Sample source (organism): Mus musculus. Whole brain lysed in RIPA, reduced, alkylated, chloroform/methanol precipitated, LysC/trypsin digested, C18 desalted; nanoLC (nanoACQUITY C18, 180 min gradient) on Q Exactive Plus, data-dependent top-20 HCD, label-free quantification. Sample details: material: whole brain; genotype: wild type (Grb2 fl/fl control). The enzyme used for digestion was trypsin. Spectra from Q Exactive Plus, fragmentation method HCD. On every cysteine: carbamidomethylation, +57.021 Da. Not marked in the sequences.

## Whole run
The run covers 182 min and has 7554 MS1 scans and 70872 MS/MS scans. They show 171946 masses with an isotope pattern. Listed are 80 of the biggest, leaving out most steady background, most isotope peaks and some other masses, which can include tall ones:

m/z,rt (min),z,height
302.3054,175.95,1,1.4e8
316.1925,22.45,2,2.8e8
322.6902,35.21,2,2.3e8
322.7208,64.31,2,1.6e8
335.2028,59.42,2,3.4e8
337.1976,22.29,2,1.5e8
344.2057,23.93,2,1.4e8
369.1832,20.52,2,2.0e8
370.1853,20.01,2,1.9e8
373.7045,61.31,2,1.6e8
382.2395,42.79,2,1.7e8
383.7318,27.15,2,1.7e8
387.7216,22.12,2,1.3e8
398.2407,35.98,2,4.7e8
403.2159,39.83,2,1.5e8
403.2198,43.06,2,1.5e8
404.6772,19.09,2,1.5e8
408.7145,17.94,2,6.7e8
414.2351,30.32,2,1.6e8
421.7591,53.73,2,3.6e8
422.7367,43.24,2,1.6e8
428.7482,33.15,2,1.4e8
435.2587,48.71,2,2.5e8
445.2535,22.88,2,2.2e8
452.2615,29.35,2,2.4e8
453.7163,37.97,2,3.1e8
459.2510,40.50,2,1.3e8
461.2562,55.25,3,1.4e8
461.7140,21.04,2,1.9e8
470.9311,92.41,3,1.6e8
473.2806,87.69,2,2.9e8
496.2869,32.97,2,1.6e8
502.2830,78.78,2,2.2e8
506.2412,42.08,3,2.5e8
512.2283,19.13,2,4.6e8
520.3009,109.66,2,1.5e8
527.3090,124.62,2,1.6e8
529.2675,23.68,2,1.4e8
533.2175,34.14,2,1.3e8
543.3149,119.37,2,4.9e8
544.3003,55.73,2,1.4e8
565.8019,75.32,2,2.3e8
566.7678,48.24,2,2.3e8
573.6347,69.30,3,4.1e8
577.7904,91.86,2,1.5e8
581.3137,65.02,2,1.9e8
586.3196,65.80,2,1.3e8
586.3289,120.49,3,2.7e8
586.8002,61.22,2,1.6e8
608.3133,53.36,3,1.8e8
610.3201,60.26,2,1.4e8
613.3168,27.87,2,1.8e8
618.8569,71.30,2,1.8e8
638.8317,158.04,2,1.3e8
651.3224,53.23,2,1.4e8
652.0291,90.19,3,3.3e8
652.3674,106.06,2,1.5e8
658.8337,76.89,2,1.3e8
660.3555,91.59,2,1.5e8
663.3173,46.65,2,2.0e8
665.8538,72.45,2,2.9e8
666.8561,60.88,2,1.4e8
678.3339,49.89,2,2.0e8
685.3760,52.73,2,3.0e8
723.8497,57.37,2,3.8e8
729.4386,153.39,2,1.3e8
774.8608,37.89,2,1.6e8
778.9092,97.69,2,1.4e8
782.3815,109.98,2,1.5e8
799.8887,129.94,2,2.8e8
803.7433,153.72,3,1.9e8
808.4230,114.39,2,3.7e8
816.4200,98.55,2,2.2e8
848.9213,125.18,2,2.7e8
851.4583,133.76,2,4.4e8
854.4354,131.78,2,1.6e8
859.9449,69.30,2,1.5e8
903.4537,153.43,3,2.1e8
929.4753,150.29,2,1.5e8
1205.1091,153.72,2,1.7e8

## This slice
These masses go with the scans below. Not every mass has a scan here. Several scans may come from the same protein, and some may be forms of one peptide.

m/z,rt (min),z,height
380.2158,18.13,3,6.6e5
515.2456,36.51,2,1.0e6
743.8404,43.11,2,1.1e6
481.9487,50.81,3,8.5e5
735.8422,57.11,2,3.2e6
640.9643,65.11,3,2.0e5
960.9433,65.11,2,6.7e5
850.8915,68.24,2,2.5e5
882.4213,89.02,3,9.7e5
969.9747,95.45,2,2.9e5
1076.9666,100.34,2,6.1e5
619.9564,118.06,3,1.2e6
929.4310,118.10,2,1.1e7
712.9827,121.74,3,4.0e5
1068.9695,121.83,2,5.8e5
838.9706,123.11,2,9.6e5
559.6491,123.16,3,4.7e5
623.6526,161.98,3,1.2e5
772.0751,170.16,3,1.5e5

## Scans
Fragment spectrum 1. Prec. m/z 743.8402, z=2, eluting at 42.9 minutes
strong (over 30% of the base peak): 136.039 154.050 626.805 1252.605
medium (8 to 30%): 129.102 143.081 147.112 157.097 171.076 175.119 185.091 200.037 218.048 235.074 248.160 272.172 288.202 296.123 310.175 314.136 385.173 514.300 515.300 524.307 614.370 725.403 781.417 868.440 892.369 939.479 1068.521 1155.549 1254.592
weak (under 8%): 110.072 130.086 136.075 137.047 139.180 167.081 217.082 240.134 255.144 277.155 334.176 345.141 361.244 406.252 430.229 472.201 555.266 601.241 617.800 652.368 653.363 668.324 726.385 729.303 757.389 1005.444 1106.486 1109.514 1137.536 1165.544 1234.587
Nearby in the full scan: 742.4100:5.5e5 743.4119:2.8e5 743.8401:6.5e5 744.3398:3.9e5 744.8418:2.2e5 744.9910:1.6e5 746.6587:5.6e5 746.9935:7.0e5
Candidates:
1. SM(+15.99)PSEASEQYLTK 0.99
Protein: Neuronal cell adhesion molecule (Nrcam, Q810U4)
Fragment matches: y1-H2O 129.102, y1-NH3 130.086, imm. Y 136.075, y1 147.112, b2-CH4SO 171.076, b2 235.074, y2 248.160, int. PSE-H2O 296.123, int. PSE 314.136, int. SEQ 345.141, y3 361.244, int. PSEA 385.173, int. PSEAS 472.201, y4 524.307, y11-H2O++ 617.800, y11++ 626.805, y5 652.368, y7 868.440, y8 939.479, y9 1068.521, y10-H2O 1137.536, y10 1155.549, y11-H2O 1234.587, y11 1252.605

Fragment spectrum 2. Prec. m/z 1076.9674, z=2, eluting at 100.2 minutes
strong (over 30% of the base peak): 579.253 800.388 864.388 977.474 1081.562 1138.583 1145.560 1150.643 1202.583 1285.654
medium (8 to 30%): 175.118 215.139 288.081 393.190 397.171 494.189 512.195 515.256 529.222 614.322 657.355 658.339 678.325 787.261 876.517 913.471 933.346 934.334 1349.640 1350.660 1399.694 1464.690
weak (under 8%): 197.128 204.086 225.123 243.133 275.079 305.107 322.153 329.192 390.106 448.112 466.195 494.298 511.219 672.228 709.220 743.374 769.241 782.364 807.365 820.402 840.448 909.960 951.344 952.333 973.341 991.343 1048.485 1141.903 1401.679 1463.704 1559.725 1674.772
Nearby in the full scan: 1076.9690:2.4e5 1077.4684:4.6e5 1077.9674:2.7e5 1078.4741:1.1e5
Candidates:
1. ELGDDCNFGPALGEVGEAM(+15.99)R 0.99
Protein: Endophilin-A1 (Sh3gl2, Q62420)
Fragment matches: y1 175.118, a2 215.139, b2-H2O 225.123, b2 243.133, int. CN 275.079, int. GDD 288.081, y2 322.153, y3-CH4SO 329.192, int. DCN 390.106, y3 393.190, b4-H2O 397.171, int. GDDC 448.112, b5-H2O 512.195, y5-CH4SO 515.256, y5 579.253, y6-CH4SO 614.322, b6-H2O 672.228, y6 678.325, b7-NH3 787.261, y8-CH4SO 800.388, y7 807.365, y8 864.388, y9-CH4SO 913.471, b8-H2O 933.346, b8-NH3 934.334, b8 951.344, y9 977.474, b9-NH3 991.343, y11-CH4SO 1081.562, y12-CH4SO 1138.583, y11 1145.560, y12 1202.583, y13-CH4SO 1285.654, y13 1349.640, y14-CH4SO 1399.694, y14 1463.704, y15-CH4SO 1559.725

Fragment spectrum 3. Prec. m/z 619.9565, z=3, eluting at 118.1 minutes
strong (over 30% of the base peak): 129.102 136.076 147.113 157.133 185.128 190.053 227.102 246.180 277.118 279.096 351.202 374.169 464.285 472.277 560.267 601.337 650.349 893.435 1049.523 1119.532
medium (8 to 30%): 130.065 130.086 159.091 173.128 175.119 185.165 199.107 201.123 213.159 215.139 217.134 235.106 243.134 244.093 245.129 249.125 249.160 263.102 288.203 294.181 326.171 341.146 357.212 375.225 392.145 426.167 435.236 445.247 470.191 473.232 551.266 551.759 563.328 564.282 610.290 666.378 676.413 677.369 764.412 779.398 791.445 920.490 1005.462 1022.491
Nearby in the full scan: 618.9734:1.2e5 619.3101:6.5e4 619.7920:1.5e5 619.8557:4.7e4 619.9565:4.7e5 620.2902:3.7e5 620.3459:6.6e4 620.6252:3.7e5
Candidates:
1. ALYDFEPENEGELGFK 0.99
Protein: Endophilin-A1 (Sh3gl2, Q62420)
Fragment matches: y1-H2O 129.102, y1-NH3 130.086, imm. Y 136.076, y1 147.113, a2 157.133, b2 185.128, int. EP-CO 199.107, int. EL-CO 215.139, int. EP 227.102, int. DF-CO 235.106, int. EL 243.134, int. EN 244.093, int. FE-CO 249.125, int. DF 263.102, int. FE 277.118, int. YD 279.096, y2 294.181, int. PEN 341.146, y3 351.202, int. FEP 374.169, int. DFE 392.145, int. YDF 426.167, y4 464.285, int. EPEN 470.191, y10-H2O++ 551.266, y10-NH3++ 551.759, y10++ 560.267, b5 610.290, y6 650.349, y7 779.398, y8 893.435, y10 1119.532

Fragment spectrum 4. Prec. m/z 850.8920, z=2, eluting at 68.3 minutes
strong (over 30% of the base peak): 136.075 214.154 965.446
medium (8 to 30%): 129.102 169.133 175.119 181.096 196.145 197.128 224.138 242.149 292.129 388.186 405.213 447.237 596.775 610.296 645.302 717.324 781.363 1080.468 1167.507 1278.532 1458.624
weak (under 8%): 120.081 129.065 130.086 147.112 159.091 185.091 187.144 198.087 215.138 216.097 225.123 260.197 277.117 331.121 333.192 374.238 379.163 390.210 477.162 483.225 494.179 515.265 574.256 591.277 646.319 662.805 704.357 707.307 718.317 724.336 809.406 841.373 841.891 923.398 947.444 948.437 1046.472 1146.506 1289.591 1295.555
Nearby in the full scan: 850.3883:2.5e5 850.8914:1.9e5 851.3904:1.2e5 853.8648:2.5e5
Candidates:
1. QLM(+15.99)ERTQSSSMETR as its M+1 isotope 0.15
2. QLMERTQSSSM(+15.99)ETR as its M+1 isotope 0.10
The doubt is over which residue is modified.
Protein: Engulfment and cell motility protein 2 (Elmo2, Q8BHL5), if the peptide is right
Fragment matches (first sequence): y1 175.119, a2 214.154, b2-H2O 224.138, b2-NH3 225.123, b2 242.149, y3-NH3 388.186, y3 405.213, b10-NH3++ 574.256, precursor-H2O++ 841.373, b10-H2O 1146.506, b11-NH3 1278.532, b11 1295.555, y12 1458.624

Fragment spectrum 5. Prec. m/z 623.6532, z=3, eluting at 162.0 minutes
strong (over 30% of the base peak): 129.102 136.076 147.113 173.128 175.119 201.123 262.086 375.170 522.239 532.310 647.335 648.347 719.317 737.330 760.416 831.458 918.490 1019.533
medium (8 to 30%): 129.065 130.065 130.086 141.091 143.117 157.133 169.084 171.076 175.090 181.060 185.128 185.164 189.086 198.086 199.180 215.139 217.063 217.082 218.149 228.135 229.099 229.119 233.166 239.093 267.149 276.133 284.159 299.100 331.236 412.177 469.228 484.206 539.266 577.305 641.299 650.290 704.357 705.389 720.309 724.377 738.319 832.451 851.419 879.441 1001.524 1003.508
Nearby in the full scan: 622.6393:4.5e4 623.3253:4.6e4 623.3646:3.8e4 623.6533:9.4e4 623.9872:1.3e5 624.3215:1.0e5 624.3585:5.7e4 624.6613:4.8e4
Candidates:
1. M(+15.99)NLFQSITSALDNSLAK 0.99
Protein: 2-oxoisovalerate dehydrogenase subunit beta, mitochondrial (Bckdhb, Q6P3A8)
Fragment matches: y1-H2O 129.102, y1-NH3 130.086, y1 147.113, int. AL-CO 157.133, int. TS-H2O 171.076, int. AL 185.128, int. TS 189.086, b2-CH4SO 198.086, y2-NH3 201.123, int. IT 215.139, y2 218.149, int. NL 228.135, int. LD 229.119, b2 262.086, int. FQ 276.133, y3 331.236, b3 375.170, b4 522.239, y5 532.310, y6 647.335, b5 650.290, b6-H2O 719.317, b6-NH3 720.309, b6 737.330, y7 760.416, y8 831.458, y9 918.490, y10-H2O 1001.524, y10 1019.533

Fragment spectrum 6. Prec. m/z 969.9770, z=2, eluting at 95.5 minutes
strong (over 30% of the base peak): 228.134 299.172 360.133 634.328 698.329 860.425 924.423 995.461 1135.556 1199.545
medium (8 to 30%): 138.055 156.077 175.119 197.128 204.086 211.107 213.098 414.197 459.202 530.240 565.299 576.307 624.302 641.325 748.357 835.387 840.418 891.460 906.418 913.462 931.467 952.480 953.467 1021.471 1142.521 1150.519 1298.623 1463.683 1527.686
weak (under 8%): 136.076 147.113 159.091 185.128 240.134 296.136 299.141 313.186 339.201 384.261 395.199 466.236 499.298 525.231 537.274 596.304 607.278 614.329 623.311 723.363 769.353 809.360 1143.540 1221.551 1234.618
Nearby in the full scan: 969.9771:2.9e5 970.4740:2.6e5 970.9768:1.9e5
Candidates:
1. VQALNDVGFAPEPAAVM(+15.99)GH 0.99
Protein: Neuronal cell adhesion molecule (Nrcam, Q810U4)
Fragment matches: y1 156.077, int. AL 185.128, b2-NH3 211.107, y2 213.098, b2 228.134, int. PAA 240.134, y3-CH4SO 296.136, b3 299.172, int. QAL 313.186, int. PAAV 339.201, y3 360.133, int. ALND 414.197, y4 459.202, y5 530.240, y6-CH4SO 537.274, int. PEPAAV 565.299, b6-H2O 623.311, b6-NH3 624.302, y7-CH4SO 634.328, b6 641.325, y7 698.329, b7-NH3 723.363, y8-H2O 809.360, y9-CH4SO 860.425, y9-H2O 906.418, y9 924.423, y10-CH4SO 931.467, y10 995.461, y12-CH4SO 1135.556, y11 1142.521, y12 1199.545, y13-CH4SO 1234.618, y13 1298.623, y15-CH4SO 1463.683, y15 1527.686

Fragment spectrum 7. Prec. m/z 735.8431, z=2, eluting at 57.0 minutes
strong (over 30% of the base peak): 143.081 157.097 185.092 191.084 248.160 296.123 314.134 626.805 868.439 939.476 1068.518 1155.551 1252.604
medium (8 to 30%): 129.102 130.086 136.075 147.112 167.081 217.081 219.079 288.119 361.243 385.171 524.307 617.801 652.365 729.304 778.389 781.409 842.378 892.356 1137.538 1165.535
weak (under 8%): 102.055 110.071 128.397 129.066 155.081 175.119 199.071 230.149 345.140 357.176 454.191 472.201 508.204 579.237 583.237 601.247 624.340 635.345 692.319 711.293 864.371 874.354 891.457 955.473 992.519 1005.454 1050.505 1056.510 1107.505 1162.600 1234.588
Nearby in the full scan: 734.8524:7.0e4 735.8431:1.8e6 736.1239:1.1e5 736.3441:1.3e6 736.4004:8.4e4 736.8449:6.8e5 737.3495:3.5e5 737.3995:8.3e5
Compared with scan 1, this peptide measures about 15.99 Da lighter. Recurring here: scan 1's y4, y5, y7, y8, y9, y10, y11 and y11++. Moved by the same mass: that scan's b2 to 219.079.
Candidates:
1. SMPSEASEQYLTK 0.99
Protein: Neuronal cell adhesion molecule (Nrcam, Q810U4)
Fragment matches: imm. E 102.055, y1-H2O 129.102, y1-NH3 130.086, imm. Y 136.075, y1 147.112, int. PS-CO 157.097, int. PS-H2O 167.081, int. PS 185.092, a2 191.084, int. SE-H2O 199.071, int. SE 217.081, b2 219.079, y2-H2O 230.149, y2 248.160, int. SEA 288.119, int. PSE-H2O 296.123, int. PSE 314.134, int. SEQ 345.140, y3 361.243, int. PSEA 385.171, int. PSEAS 472.201, int. SEQY 508.204, y4 524.307, int. PSEASE 601.247, y11-H2O++ 617.801, y11++ 626.805, y5-NH3 635.345, y5 652.365, y12++ 692.319, y6 781.409, y7 868.439, y8 939.476, y9-H2O 1050.505, y9 1068.518, y10-H2O 1137.538, y10 1155.551, y11-H2O 1234.588, y11 1252.604

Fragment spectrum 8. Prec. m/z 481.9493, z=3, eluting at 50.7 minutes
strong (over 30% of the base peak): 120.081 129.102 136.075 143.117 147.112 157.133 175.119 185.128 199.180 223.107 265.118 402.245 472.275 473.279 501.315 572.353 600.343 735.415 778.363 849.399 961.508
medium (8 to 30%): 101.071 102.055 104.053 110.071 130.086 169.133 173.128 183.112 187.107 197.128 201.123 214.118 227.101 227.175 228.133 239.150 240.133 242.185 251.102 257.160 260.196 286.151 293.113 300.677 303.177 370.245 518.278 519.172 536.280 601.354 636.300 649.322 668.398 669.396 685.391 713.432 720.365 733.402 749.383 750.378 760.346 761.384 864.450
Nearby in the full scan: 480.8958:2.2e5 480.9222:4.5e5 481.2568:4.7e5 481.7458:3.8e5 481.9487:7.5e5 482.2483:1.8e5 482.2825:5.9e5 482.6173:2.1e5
Candidates:
1. IIKQPEYAVVQR 0.99
Protein: Neuronal cell adhesion molecule (Nrcam, Q810U4)
Fragment matches: imm. Q 101.071, imm. E 102.055, imm. Y 136.075, b3-H2O++ 169.133, y1 175.119, a2 199.180, b2 227.175, y2-NH3 286.151, y2 303.177, int. IKQ 370.245, y3 402.245, y4 501.315, y9-H2O++ 536.280, y5 572.353, y6 735.415, y7 864.450, y8 961.508

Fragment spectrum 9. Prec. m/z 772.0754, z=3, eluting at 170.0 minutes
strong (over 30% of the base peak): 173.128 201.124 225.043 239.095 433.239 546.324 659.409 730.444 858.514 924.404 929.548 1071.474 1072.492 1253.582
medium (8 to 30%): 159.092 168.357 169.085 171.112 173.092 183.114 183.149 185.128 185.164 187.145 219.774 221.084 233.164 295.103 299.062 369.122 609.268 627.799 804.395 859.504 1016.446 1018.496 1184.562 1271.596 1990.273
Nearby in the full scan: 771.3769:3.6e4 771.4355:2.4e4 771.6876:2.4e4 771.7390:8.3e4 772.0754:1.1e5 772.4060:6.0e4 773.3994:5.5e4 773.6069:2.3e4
Candidates: unknown

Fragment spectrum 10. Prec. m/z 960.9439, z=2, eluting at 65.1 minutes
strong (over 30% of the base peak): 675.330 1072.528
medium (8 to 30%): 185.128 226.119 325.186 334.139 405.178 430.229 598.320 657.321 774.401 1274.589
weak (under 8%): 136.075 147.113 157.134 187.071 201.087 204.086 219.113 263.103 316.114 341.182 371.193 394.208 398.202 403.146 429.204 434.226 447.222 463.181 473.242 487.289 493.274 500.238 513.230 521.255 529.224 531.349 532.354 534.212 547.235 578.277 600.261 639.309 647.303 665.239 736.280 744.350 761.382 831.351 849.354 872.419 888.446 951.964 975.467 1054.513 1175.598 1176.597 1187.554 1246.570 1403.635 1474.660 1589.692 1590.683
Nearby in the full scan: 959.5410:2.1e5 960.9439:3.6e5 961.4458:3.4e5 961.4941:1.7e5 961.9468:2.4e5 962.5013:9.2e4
Candidates:
1. IAFDAESDPSNVPGSGTEK 0.99
Protein: Engulfment and cell motility protein 2 (Elmo2, Q8BHL5)
Fragment matches: y1 147.113, a2 157.134, b2 185.128, int. DA 187.071, int. AE 201.087, int. AF 219.113, int. FD 263.103, int. DAE 316.114, int. AFD 334.139, int. VPGS 341.182, int. PSNV 398.202, int. DAES 403.146, int. AFDA 405.178, y4 434.226, b4 447.222, int. FDAE 463.181, y5 521.255, int. PGSGTE 529.224, y6 578.277, b6 647.303, y7-H2O 657.321, y7 675.330, y8 774.401, b8-H2O 831.351, b8 849.354, y9 888.446, y10 975.467, y11-H2O 1054.513, y11 1072.528, y12 1187.554, b12 1246.570, y13 1274.589, y14 1403.635, y15 1474.660, y16 1589.692, y16 13C 1590.683

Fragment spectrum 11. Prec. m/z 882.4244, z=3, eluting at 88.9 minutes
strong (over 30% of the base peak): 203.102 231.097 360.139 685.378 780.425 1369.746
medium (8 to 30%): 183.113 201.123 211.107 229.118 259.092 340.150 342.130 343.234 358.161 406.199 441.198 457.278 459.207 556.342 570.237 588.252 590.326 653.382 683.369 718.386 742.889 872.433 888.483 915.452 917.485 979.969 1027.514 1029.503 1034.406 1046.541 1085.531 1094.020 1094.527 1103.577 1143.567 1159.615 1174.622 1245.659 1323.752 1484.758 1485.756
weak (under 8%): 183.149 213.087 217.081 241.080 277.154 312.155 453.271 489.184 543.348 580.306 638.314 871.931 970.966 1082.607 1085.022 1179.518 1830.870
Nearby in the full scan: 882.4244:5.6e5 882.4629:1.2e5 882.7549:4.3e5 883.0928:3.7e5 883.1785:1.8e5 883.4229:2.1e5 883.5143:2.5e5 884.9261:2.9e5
Candidates:
1. TEEVEVESEEDPILEHPPENPVK 0.99
Protein: Protein IMPACT (Impact, O55091)
Fragment matches: int. EV-CO 201.123, a2 203.102, int. EV-H2O 211.107, b2-H2O 213.087, int. ES 217.081, int. EV 229.118, b2 231.097, int. EE-H2O 241.080, int. EE 259.092, int. EEV-H2O 340.150, b3-H2O 342.130, y3 343.234, int. EEV 358.161, b3 360.139, b4-H2O 441.198, int. PILE 453.271, y4 457.278, b4 459.207, b5-H2O 570.237, y10++ 580.306, b5 588.252, int. PILEH 590.326, y6 683.369, y12++ 685.378, y13++ 742.889, y7 780.425, y15++ 871.931, y15++ 13C 872.433, y16++ 915.452, y8 917.485, y17-H2O++ 970.966, y17++ 979.969, y18++ 1029.503, y9 1046.541, y19-H2O++ 1085.022, y19-H2O++ 13C 1085.531, y19++ 1094.020, y19++ 13C 1094.527, y20++ 1143.567, y10 1159.615, y12 1369.746, y13 1484.758, y13 13C 1485.756

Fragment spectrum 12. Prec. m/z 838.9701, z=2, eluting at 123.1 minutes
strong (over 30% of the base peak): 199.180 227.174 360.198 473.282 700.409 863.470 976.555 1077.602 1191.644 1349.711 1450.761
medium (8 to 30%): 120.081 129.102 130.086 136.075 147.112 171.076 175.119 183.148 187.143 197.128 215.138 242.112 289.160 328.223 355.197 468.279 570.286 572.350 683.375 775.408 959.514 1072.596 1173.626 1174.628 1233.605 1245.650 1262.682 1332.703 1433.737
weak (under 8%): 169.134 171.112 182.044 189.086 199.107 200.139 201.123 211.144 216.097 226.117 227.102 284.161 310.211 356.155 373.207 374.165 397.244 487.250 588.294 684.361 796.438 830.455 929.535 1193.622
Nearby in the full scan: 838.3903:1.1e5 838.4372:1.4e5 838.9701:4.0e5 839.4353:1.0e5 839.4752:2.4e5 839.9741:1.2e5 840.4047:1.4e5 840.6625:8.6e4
Candidates:
1. ILTSANTLYQVIANR 0.99
Protein: Neuronal cell adhesion molecule (Nrcam, Q810U4)
Fragment matches: imm. Y 136.075, int. TS-H2O 171.076, y1 175.119, int. LT-CO 187.143, int. TS 189.086, int. LT-H2O 197.128, a2 199.180, int. LT 215.138, int. NT 216.097, b2 227.174, y2 289.160, b3-H2O 310.211, b3 328.223, y3 360.198, int. LTSA 373.207, int. TSAN 374.165, b4-H2O 397.244, b5-H2O 468.279, y4 473.282, y5 572.350, b7-H2O 683.375, b7-NH3 684.361, y6 700.409, precursor-NH3++ 830.455, y7 863.470, b9-H2O 959.514, y8 976.555, y9 1077.602, y10-H2O 1173.626, y10-NH3 1174.628, y10 1191.644, y11-NH3 1245.650, y11 1262.682, y12 1349.711, y13-NH3 1433.737, y13 1450.761

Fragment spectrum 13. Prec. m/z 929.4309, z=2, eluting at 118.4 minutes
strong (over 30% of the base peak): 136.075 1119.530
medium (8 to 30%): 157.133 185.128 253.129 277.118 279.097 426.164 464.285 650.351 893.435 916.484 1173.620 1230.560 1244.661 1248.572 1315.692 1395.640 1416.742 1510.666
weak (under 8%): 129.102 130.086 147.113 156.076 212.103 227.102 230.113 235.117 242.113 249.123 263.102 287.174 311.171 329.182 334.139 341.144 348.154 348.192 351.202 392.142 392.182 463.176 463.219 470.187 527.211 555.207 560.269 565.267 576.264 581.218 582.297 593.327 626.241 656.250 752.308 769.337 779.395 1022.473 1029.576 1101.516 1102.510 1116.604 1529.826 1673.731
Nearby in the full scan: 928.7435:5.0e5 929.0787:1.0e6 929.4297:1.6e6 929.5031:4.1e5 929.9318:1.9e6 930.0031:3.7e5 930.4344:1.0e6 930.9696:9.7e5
The same neutral mass as scan 3, in a different charge state and at about the same time. Recurring here: that scan's y1, y3, y4, y6, y7, y8, y10 and y10++.
Candidates:
1. ALYDFEPENEGELGFK 0.99
Protein: Endophilin-A1 (Sh3gl2, Q62420)
Fragment matches: y1-H2O 129.102, y1-NH3 130.086, imm. Y 136.075, y1 147.113, a2 157.133, b2 185.128, int. EP 227.102, int. FE-CO 249.123, int. DF 263.102, int. FE 277.118, int. YD 279.097, int. PEN 341.144, b3 348.192, y3 351.202, int. DFE 392.142, int. LYD 392.182, int. YDF 426.164, b4 463.219, y4 464.285, int. EPEN 470.187, int. PENEG 527.211, int. YDFE 555.207, y10++ 560.269, y5 593.327, y6 650.351, int. PENEGE 656.250, y7 779.395, y8 893.435, y9 1022.473, y10-H2O 1101.516, y10-NH3 1102.510, y10 1119.530, y11-H2O 1230.560, y11 1248.572, y12 1395.640, y13 1510.666, y14 1673.731

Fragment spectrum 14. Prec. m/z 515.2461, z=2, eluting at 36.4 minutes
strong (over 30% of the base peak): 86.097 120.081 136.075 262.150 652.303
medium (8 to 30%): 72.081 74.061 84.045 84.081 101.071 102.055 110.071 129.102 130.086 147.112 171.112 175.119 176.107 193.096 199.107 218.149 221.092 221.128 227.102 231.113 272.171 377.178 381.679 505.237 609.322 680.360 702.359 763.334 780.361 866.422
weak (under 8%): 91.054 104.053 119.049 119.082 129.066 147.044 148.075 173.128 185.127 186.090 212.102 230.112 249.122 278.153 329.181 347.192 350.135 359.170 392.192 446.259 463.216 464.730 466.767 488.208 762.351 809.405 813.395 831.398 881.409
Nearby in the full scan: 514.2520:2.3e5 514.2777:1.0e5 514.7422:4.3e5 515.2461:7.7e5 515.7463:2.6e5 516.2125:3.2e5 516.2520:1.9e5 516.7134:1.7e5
Candidates:
1. YGEAYVEAK 0.99
Protein: Synaptotagmin-12 (Syt12, Q920N7)
Fragment matches: imm. V 72.081, imm. E-H2O 84.045, imm. K-NH3 84.081, imm. E 102.055, y1-H2O 129.102, y1-NH3 130.086, imm. Y 136.075, y1 147.112, a2 193.096, y2 218.149, b2 221.092, y3-H2O 329.181, y3 347.192, b3 350.135, y4 446.259, int. EAYV 463.216, y5 609.322, y6 680.360, y7 809.405, y8 866.422

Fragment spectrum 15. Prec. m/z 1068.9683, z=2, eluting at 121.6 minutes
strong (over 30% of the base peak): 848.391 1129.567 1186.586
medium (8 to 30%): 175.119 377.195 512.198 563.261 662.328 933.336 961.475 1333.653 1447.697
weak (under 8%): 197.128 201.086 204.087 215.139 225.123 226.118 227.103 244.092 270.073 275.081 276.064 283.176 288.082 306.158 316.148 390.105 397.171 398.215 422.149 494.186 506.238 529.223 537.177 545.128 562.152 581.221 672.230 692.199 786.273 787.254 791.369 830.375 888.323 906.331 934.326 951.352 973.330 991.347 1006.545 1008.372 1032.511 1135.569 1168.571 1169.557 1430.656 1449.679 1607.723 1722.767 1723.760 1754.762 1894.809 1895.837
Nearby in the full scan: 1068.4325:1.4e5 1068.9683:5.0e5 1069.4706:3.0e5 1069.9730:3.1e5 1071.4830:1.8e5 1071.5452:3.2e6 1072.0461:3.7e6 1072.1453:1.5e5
Against scan 2, this peptide measures about 16.00 Da lighter. Recurring here: that scan's b8 and y1. Shifted by that mass: that scan's y2 to 306.158, y3 to 377.195, y5 to 563.261, y6 to 662.328, y7 to 791.369.
Candidates:
1. ELGDDCNFGPALGEVGEAMR 0.99
Protein: Endophilin-A1 (Sh3gl2, Q62420)
Fragment matches: y1 175.119, int. EA 201.086, a2 215.139, b2-H2O 225.123, int. GPA 226.118, int. CN 275.081, int. DC 276.064, int. GDD 288.082, y2 306.158, y3 377.195, int. DCN 390.105, b4-H2O 397.171, int. CNF 422.149, y4 506.238, b5-H2O 512.198, int. DCNF 537.177, y5 563.261, y6 662.328, b6-H2O 672.230, b7-H2O 786.273, b7-NH3 787.254, y7 791.369, y8-H2O 830.375, y8 848.391, b8-H2O 933.336, b8-NH3 934.326, b8 951.352, y9 961.475, b9-NH3 991.347, b9 1008.372, y10 1032.511, y11 1129.567, y12-H2O 1168.571, y12-NH3 1169.557, y12 1186.586, y13 1333.653, y14 1447.697, y15 1607.723, y16 1722.767, y16 13C 1723.760, y18 1894.809

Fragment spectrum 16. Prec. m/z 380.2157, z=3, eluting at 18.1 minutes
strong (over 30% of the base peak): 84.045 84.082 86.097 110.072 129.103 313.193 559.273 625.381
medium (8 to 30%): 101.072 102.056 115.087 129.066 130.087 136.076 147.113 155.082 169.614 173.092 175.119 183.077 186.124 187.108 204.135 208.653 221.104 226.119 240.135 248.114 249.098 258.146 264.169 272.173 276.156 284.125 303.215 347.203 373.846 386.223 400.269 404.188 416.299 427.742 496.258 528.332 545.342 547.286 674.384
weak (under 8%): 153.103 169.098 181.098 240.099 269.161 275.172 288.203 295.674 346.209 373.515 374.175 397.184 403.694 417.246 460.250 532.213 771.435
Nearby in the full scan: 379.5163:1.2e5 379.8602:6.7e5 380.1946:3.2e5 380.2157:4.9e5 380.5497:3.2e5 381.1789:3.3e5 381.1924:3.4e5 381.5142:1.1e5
Candidates:
1. QQGTVPQKPR 0.90
Protein: Polymerase delta-interacting protein 3 (Poldip3, Q8BG81)
Fragment matches: imm. Q-NH3 84.045, imm. K-NH3 84.082, a1 101.072, y1 175.119, b2-NH3 240.099, y2 272.173, y5++ 313.193, b4-H2O 397.184, y3 400.269, b5-H2O 496.258, y4 528.332, y5 625.381

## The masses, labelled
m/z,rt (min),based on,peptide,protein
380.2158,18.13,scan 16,QQGTVPQKPR,Poldip3
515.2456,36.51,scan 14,YGEAYVEAK,Syt12
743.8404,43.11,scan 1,SM(+15.99)PSEASEQYLTK,Nrcam
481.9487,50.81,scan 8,IIKQPEYAVVQR,Nrcam
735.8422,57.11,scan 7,SMPSEASEQYLTK,Nrcam
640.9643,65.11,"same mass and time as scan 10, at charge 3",IAFDAESDPSNVPGSGTEK,Elmo2
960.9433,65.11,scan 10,IAFDAESDPSNVPGSGTEK,Elmo2
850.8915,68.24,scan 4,QLM(+15.99)ERTQSSSMETR as its M+1 isotope (only a guess),"Elmo2, if the peptide is right"
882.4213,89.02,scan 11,TEEVEVESEEDPILEHPPENPVK,Impact
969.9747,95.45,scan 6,VQALNDVGFAPEPAAVM(+15.99)GH,Nrcam
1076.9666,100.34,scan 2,ELGDDCNFGPALGEVGEAM(+15.99)R,Sh3gl2
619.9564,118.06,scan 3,ALYDFEPENEGELGFK,Sh3gl2
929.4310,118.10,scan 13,ALYDFEPENEGELGFK,Sh3gl2
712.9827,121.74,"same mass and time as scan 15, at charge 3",ELGDDCNFGPALGEVGEAMR,Sh3gl2
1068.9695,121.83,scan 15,ELGDDCNFGPALGEVGEAMR,Sh3gl2
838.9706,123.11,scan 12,ILTSANTLYQVIANR,Nrcam
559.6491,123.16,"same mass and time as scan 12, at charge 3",ILTSANTLYQVIANR,Nrcam
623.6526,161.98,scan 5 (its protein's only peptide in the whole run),M(+15.99)NLFQSITSALDNSLAK,Bckdhb (rests on one peptide)
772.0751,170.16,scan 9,no label,-

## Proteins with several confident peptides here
- Scans 1, 6, 7, 8 and 12: 4 peptides of Neuronal cell adhesion molecule (Nrcam, Q810U4). These scans cover residues 450-464, 542-553, 724-736 and 815-833 of its 1256 residues.
- Scans 2, 3, 13 and 15: 2 peptides of Endophilin-A1 (Sh3gl2, Q62420). These scans cover residues 103-122 and 297-312 of its 352 residues.